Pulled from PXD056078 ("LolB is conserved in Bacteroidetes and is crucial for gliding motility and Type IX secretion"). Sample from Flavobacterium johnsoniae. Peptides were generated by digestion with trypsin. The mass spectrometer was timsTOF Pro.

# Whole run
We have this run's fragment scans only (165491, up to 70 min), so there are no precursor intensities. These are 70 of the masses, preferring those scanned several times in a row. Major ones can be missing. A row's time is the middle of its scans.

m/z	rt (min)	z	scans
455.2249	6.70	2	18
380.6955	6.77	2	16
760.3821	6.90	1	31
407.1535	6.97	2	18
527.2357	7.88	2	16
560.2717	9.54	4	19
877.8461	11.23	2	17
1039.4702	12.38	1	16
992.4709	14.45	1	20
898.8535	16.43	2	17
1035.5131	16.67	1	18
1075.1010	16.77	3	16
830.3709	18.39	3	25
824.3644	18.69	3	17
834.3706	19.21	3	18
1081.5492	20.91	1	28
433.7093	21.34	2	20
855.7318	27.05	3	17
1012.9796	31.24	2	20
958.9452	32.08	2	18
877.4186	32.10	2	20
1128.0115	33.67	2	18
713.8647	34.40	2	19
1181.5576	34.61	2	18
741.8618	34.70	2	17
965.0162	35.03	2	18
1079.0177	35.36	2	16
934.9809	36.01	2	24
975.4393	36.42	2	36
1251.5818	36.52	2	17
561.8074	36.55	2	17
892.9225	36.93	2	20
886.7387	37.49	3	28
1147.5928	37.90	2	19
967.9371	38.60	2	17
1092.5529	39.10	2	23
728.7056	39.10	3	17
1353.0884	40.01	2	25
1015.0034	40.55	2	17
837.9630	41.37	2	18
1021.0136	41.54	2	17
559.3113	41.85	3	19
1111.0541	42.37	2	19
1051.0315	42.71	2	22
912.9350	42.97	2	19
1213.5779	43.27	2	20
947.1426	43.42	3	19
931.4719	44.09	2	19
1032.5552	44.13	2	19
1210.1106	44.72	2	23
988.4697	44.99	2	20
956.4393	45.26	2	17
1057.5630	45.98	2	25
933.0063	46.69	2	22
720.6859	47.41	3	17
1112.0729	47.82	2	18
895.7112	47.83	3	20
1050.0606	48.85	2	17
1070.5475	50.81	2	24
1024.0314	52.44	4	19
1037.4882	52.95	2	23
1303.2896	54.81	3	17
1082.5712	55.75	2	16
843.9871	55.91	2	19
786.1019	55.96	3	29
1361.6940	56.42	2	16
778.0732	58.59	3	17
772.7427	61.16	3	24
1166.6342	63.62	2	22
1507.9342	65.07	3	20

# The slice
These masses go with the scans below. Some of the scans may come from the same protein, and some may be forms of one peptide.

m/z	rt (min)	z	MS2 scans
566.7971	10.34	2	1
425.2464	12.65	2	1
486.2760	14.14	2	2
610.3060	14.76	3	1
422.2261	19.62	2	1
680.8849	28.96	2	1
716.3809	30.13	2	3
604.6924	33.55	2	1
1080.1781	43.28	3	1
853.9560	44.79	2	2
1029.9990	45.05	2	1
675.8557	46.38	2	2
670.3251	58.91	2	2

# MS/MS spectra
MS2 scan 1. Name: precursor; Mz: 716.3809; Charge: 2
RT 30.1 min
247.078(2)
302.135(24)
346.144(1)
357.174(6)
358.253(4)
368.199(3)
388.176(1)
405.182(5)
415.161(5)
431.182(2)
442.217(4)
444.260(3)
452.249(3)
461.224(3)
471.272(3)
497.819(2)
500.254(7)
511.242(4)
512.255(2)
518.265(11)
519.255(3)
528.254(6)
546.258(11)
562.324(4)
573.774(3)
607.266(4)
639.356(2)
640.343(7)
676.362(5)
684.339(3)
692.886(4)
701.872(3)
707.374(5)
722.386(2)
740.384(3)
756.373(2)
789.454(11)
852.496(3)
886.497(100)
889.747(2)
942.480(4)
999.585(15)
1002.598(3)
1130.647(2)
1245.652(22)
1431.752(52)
Best match: SVDMLPLNADKTK
Probability correct: 99%
Protein: Putative hemolysin (SAMN05444388_103410, A0A1M5LBY7)
Identified fragments: 302.135 (b3), 346.144 (internal-VDM), 415.161 (b4-H2O), 518.265 (a5), 528.254 (b5-H2O), 546.258 (b5), 562.324 (y5), 676.362 (y6), 707.374 (parent-H2O++), 789.454 (y7), 886.497 (y8), 999.585 (y9), 1245.652 (y11), 1431.752 (parent)

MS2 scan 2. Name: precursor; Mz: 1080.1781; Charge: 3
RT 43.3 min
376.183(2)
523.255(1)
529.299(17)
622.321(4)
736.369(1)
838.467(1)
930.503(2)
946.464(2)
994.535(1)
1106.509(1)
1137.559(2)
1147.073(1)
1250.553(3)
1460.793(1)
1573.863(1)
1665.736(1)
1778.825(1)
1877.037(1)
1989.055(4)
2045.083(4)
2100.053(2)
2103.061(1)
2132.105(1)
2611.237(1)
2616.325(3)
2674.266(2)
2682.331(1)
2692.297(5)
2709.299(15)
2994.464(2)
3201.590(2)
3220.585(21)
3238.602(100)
Best match: no confident match
Some peaks fit a peptide that may have been co-isolated: EFVFVNNGTKPLIITNAQGSC[Carbamidomethyl]GC[Carbamidomethyl]TVPTSPK (3+), giving 523.255 (b4), 529.299 (y5), 622.321 (b5), 736.369 (b6), 946.464 (y9), 1250.553 (y12)

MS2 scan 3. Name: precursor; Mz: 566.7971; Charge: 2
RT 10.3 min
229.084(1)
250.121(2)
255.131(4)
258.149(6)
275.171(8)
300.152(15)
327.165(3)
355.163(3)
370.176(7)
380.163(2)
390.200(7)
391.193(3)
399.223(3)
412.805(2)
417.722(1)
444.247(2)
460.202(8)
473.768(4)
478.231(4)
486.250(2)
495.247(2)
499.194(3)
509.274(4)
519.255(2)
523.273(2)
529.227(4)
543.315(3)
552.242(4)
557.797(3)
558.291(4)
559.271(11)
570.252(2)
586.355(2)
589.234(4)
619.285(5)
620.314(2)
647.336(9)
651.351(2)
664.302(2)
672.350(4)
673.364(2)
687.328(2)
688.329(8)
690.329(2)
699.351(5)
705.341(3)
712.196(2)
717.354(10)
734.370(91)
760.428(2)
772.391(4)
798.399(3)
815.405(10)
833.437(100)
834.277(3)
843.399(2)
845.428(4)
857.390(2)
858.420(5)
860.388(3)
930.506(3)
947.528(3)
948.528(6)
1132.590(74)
Best match: DAIVSEKDQK
Probability correct: 99%
Protein: dTDP-4-dehydrorhamnose 3,5-epimerase (Fjoh_0333, A5FN48)
Identified fragments: 258.149 (y2-NH3), 275.171 (y2), 300.152 (b3), 390.200 (y3), 399.223 (b4), 444.247 (internal-VSEK), 460.202 (internal-SEKD), 473.768 (y8++), 486.250 (b5), 509.274 (y9++), 557.797 (parent-H2O++), 558.291 (parent-NH3++), 647.336 (y5), 717.354 (y6-NH3), 734.370 (y6), 833.437 (y7), 858.420 (b8), 1132.590 (parent)

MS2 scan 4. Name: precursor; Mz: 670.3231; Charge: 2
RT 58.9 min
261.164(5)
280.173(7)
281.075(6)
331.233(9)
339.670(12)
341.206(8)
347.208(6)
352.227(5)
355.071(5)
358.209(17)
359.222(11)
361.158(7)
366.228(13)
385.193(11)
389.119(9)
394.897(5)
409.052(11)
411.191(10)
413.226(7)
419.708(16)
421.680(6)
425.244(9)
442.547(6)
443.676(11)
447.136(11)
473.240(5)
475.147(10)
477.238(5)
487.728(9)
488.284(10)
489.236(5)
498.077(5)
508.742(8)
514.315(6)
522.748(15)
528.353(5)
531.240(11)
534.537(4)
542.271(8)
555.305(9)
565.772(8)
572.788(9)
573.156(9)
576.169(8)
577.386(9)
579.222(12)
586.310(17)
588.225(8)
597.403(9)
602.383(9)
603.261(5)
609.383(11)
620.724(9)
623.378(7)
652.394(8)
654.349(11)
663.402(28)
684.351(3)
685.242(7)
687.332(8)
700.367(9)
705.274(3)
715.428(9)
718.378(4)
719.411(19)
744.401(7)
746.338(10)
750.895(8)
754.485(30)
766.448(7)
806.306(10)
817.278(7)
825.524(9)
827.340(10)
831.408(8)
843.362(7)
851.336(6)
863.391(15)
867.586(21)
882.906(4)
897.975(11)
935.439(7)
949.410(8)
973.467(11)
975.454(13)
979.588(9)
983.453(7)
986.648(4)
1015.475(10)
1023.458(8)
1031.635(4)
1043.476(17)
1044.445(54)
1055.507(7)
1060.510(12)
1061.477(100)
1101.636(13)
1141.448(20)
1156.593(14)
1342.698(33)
Best match: LPFLDNC[Carbamidomethyl]NSLF
Probability correct: 75%
Competing matches: LPFIDNC[Carbamidomethyl]NSLF (15%)
Mass alone cannot separate the I and L versions.
Protein: dTDP-4-dehydrorhamnose 3,5-epimerase (Fjoh_0333, A5FN48)
Identified fragments for the leading candidate: 358.209 (b3), 700.367 (b6), 843.362 (b7-NH3), 851.336 (y7-H2O), 1043.476 (b9-H2O), 1044.445 (b9-NH3), 1061.477 (b9)

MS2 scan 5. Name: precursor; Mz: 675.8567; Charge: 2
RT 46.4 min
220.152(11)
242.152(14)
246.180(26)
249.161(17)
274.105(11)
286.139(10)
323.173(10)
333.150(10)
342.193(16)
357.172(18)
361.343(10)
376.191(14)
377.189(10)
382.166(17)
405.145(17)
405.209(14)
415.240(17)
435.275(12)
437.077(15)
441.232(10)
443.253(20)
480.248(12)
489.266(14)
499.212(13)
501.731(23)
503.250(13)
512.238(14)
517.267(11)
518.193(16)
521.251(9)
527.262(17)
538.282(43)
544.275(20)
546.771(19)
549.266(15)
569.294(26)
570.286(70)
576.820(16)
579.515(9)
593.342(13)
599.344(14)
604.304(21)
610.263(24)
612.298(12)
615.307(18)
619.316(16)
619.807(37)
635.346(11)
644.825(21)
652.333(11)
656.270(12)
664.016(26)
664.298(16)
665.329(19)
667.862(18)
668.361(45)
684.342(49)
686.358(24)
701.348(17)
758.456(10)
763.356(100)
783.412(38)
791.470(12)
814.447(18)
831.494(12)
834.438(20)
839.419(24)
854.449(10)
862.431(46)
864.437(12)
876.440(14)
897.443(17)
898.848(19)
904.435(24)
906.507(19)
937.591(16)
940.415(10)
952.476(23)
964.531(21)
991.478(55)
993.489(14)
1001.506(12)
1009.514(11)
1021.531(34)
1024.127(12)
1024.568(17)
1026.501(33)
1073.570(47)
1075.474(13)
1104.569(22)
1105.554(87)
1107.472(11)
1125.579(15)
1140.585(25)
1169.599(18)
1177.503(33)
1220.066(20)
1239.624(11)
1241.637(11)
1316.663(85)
Best match: FVLEVVDMDGVK
Probability correct: 90%
Protein: Putative hemolysin (SAMN05444388_103410, A0A1M5LBY7)
Identified fragments: 246.180 (y2), 489.266 (b4), 544.275 (y10-NH3++), 549.266 (y5), 664.298 (y6), 763.356 (y7), 862.431 (y8), 991.478 (y9), 1104.569 (y10)

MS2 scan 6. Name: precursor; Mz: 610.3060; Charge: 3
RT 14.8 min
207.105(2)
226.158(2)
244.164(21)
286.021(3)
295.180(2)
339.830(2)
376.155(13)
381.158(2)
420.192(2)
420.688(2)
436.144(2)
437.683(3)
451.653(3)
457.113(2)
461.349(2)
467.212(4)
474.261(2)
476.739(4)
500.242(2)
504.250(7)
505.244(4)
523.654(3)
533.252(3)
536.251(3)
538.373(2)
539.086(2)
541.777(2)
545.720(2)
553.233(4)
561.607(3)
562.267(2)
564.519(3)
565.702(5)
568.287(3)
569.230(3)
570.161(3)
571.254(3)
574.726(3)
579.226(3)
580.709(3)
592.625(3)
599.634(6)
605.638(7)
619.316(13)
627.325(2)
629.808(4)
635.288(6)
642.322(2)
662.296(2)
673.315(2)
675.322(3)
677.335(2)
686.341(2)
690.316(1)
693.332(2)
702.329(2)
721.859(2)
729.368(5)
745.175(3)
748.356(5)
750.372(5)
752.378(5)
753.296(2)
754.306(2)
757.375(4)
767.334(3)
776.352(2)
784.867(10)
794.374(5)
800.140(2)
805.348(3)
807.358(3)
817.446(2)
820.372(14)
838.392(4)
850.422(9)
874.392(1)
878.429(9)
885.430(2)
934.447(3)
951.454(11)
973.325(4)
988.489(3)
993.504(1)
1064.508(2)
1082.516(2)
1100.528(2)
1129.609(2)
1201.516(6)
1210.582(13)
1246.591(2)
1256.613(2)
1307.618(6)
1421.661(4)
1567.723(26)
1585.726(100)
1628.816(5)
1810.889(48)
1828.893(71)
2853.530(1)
Best match: EAEKENHLMKPYDPK
Probability correct: 98%
Protein: Uncharacterized protein (SAMN05444388_102446, A0A1M5JAF9)
Identified fragments: 244.164 (y2), 504.250 (y4-H2O), 619.316 (y5), 677.335 (y11-H2O++), 686.341 (y11++), 784.867 (b13-NH3++), 820.372 (b7-H2O), 850.422 (y14++), 878.429 (y7), 951.454 (b8), 1210.582 (b10), 1307.618 (b11), 1567.723 (b13-H2O), 1585.726 (b13), 1628.816 (y13), 1828.893 (parent)

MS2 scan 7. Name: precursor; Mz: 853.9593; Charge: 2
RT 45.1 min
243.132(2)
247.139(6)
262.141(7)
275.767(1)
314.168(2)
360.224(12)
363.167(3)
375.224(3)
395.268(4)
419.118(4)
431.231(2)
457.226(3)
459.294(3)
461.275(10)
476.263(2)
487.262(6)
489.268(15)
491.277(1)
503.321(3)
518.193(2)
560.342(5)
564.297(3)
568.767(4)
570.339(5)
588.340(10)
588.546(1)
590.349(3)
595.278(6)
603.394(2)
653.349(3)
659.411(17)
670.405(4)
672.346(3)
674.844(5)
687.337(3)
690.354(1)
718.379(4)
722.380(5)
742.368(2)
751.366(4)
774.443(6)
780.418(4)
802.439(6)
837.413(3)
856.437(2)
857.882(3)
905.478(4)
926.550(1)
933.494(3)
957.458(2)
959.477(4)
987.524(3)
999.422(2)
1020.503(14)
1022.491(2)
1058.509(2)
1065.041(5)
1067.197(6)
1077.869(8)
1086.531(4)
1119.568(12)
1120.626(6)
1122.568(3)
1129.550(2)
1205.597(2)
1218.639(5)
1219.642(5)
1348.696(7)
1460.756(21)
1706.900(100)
Relative to scan 5, the neutral mass is about 356.21 Da heavier. Recurring here: scan 5's b4. Shifted by that mass: scan 5's y5 to 905.478 (y8 here), y6 to 1020.503 (y9 here), y7 to 1119.568 (y10 here), y8 to 1218.639 (y11 here), y10 to 1460.756 (y13 here).
Best match: FVLEVVDMDGVKIDK
Probability correct: 99%
Protein: Putative hemolysin (SAMN05444388_103410, A0A1M5LBY7)
Identified fragments: 262.141 (y2), 360.224 (b3), 375.224 (y3), 461.275 (a4), 489.268 (b4), 503.321 (y4), 560.342 (a5), 570.339 (b5-H2O), 588.340 (b5), 659.411 (y6), 722.380 (y13-NH3++), 774.443 (y7), 780.418 (y14++), 802.439 (b7), 905.478 (y8), 1020.503 (y9), 1119.568 (y10), 1218.639 (y11), 1219.642 (y11 isotope), 1460.756 (y13), 1706.900 (parent)

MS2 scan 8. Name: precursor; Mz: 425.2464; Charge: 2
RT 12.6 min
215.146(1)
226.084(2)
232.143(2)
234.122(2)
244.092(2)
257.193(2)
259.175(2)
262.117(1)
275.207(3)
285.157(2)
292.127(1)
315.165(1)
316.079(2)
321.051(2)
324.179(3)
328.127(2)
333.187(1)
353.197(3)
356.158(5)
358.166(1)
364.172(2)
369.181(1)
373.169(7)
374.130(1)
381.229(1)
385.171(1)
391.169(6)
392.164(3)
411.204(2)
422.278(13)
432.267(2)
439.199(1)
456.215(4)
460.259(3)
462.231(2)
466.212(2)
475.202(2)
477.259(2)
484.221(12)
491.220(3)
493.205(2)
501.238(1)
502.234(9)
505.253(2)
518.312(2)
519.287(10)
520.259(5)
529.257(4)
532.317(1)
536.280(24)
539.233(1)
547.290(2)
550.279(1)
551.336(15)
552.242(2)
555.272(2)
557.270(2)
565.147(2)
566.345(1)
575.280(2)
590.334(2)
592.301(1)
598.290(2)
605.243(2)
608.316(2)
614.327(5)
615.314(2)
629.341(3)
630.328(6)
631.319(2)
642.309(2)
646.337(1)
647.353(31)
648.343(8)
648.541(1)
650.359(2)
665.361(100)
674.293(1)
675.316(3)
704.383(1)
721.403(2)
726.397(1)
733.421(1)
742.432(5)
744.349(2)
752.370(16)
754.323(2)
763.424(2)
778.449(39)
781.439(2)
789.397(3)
Best match: ALENFKK
Probability correct: 65%
Competing matches: anything else (35%)
Protein: Putative hemolysin (SAMN05444388_103410, A0A1M5LBY7), if the peptide is right
Identified fragments: 226.084 (internal-EN-H2O), 234.122 (internal-NF-CO), 244.092 (internal-EN), 262.117 (internal-NF), 275.207 (y2), 324.179 (y5-H2O++), 333.187 (y5++), 422.278 (y3), 518.312 (y4-H2O), 519.287 (y4-NH3), 547.290 (a5), 557.270 (b5-H2O), 575.280 (b5), 647.353 (y5-H2O), 648.343 (y5-NH3), 665.361 (y5), 778.449 (y6)

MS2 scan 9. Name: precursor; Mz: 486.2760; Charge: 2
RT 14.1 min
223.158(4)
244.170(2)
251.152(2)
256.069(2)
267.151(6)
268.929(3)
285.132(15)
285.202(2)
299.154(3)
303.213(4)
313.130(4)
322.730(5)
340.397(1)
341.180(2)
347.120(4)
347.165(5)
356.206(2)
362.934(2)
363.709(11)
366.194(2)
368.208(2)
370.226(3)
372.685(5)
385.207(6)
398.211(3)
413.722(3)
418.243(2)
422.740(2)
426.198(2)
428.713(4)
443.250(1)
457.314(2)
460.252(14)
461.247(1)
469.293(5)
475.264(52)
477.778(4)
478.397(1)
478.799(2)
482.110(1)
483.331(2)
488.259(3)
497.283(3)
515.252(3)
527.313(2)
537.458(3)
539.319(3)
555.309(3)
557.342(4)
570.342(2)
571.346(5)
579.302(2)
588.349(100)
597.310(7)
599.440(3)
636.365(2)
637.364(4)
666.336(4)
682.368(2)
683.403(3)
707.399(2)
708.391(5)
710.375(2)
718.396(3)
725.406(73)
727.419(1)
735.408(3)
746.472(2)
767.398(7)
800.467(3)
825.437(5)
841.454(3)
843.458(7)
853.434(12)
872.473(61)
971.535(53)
Best match: VFHIGDRK
Probability correct: 99%
Protein: Putative hemolysin (SAMN05444388_103410, A0A1M5LBY7)
Identified fragments: 251.152 (internal-HI), 285.202 (y2-H2O), 303.213 (y2), 356.206 (a3), 366.194 (b3-H2O), 418.243 (y3), 469.293 (a4), 475.264 (y4), 497.283 (b4), 570.342 (y5-H2O), 588.349 (y5), 707.399 (y6-H2O), 708.391 (y6-NH3), 725.406 (y6), 825.437 (b7), 872.473 (y7)

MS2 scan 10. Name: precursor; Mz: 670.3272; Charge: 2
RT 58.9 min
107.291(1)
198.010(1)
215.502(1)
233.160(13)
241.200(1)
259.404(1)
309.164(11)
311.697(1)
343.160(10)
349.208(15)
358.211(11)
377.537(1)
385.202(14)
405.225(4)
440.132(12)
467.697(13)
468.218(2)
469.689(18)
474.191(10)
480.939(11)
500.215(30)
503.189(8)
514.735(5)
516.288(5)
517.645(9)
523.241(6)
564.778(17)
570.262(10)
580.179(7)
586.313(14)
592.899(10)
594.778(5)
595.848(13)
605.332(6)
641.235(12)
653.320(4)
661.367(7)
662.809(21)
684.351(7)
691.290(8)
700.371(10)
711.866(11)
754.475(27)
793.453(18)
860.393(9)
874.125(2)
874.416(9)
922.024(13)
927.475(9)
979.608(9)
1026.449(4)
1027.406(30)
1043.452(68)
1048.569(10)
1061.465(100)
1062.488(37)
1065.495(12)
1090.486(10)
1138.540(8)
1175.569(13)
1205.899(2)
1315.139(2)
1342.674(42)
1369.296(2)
Best match: LPFLDNC[Carbamidomethyl]NSLF
Probability correct: 80%
Competing matches: LPFIDNC[Carbamidomethyl]NSLF (15%)
Mass alone cannot separate the I and L versions.
Protein: dTDP-4-dehydrorhamnose 3,5-epimerase (Fjoh_0333, A5FN48)
Identified fragments for the leading candidate: 343.160 (internal-LDN), 358.211 (b3), 503.189 (internal-LDNC[Carbamidomethyl]), 586.313 (b5), 700.371 (b6), 860.393 (b7), 1043.452 (b9-H2O), 1061.465 (b9)

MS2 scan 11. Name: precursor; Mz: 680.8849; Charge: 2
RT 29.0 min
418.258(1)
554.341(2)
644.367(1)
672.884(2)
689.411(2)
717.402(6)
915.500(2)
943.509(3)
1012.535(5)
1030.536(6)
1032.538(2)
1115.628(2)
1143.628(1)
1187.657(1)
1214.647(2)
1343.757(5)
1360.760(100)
Best match: RIGLNYPESIAK
Probability correct: 99%
Protein: Putative hemolysin (SAMN05444388_103410, A0A1M5LBY7)
Identified fragments: 418.258 (y4), 554.341 (b5), 644.367 (y6), 689.411 (a6), 717.402 (b6), 943.509 (b8), 1012.535 (b9-H2O), 1030.536 (b9), 1115.628 (a10), 1143.628 (b10), 1214.647 (b11), 1360.760 (parent)

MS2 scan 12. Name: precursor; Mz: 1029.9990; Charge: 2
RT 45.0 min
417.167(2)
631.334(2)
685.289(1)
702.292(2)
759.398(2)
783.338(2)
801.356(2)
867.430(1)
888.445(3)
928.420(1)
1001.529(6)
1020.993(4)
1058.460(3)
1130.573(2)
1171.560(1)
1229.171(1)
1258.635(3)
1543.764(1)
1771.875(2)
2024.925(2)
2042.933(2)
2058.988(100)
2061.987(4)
Best match: EGTEVGEVQEIEQDIVER
Probability correct: 99%
Protein: Putative hemolysin (SAMN05444388_103410, A0A1M5LBY7)
Identified fragments: 417.167 (b4), 631.334 (y5), 702.292 (b7), 759.398 (y6), 783.338 (b8-H2O), 801.356 (b8), 888.445 (y7), 1001.529 (y8), 1020.993 (parent-H2O++), 1058.460 (b10), 1130.573 (y9), 1171.560 (b11), 1258.635 (y10), 1543.764 (y13), 1771.875 (y15), 2058.988 (parent)

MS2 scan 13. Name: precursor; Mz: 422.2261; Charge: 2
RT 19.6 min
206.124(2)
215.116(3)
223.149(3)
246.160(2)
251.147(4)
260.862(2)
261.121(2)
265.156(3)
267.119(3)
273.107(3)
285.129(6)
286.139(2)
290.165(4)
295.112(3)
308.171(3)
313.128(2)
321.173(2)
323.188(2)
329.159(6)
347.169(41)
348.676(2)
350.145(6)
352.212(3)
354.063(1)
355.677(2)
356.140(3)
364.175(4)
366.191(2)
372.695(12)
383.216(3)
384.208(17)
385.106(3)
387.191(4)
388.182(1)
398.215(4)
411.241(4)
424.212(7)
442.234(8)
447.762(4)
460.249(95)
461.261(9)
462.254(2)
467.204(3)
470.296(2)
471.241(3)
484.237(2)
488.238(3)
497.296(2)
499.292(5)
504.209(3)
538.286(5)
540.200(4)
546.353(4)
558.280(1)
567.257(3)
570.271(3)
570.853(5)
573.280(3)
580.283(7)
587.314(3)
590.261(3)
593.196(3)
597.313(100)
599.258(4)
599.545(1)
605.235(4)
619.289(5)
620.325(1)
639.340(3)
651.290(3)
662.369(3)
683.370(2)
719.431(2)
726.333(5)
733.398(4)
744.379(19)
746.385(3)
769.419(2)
Compared with scan 9, this peptide measures about 128.10 Da lighter. Moved by the same mass: scan 9's y4 to 347.169 (y3 here), y5 to 460.249 (y4 here), y6 to 597.313 (y5 here), y7 to 744.379 (y6 here).
Best match: VFHIGDR
Probability correct: 98%
Protein: Putative hemolysin (SAMN05444388_103410, A0A1M5LBY7)
Identified fragments: 286.139 (internal-IGD), 308.171 (internal-HIG), 329.159 (y3-H2O), 347.169 (y3), 364.175 (y6-NH3++), 366.191 (b3-H2O), 372.695 (y6++), 384.208 (b3), 442.234 (y4-H2O), 460.249 (y4), 497.296 (b4), 580.283 (y5-NH3), 597.313 (y5), 744.379 (y6)

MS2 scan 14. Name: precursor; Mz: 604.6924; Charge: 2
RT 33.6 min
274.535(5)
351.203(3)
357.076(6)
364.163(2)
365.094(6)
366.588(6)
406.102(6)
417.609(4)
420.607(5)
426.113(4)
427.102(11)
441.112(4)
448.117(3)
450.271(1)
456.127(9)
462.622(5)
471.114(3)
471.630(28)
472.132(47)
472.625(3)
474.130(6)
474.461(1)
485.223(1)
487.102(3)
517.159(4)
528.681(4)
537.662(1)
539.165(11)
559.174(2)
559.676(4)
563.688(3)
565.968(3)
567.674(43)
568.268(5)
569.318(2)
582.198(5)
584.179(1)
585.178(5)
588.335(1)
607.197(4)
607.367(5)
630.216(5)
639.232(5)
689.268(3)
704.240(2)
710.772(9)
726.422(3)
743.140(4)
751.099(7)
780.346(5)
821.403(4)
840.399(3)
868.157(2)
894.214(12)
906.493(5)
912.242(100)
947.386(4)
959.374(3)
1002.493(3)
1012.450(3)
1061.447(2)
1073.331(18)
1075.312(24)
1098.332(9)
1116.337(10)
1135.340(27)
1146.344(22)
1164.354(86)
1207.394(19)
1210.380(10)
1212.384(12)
Best match: unknown

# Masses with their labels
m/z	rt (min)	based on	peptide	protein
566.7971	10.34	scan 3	DAIVSEKDQK	dTDP-4-dehydrorhamnose 3,5-epimerase (A5FN48)
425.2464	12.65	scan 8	ALENFKK (uncertain)	Putative hemolysin (A0A1M5LBY7), if the peptide is right
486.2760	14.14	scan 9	VFHIGDRK	Putative hemolysin (A0A1M5LBY7)
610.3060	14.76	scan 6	EAEKENHLMKPYDPK	Uncharacterized protein (A0A1M5JAF9)
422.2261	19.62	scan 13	VFHIGDR	Putative hemolysin (A0A1M5LBY7)
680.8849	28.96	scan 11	RIGLNYPESIAK	Putative hemolysin (A0A1M5LBY7)
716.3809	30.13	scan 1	SVDMLPLNADKTK	Putative hemolysin (A0A1M5LBY7)
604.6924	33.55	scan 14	unknown	-
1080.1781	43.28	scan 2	unknown	-
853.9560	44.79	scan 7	FVLEVVDMDGVKIDK	Putative hemolysin (A0A1M5LBY7)
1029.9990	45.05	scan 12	EGTEVGEVQEIEQDIVER	Putative hemolysin (A0A1M5LBY7)
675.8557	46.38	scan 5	FVLEVVDMDGVK	Putative hemolysin (A0A1M5LBY7)
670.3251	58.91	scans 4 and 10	LPFLDNC[Carbamidomethyl]NSLF (I or L uncertain)	dTDP-4-dehydrorhamnose 3,5-epimerase (A5FN48)

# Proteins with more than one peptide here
- Scans 1, 5, 7, 9, 11, 12 and 13: 7 peptides of Putative hemolysin (SAMN05444388_103410, A0A1M5LBY7). These scans cover residues 105-116, 168-193, 203-215 and 385-399 of its 407 residues. Scan 8 may belong here too.
- Scans 3, 4 and 10: 2 peptides of dTDP-4-dehydrorhamnose 3,5-epimerase (Fjoh_0333, A5FN48). These scans cover residues 162-182 of its 182 residues.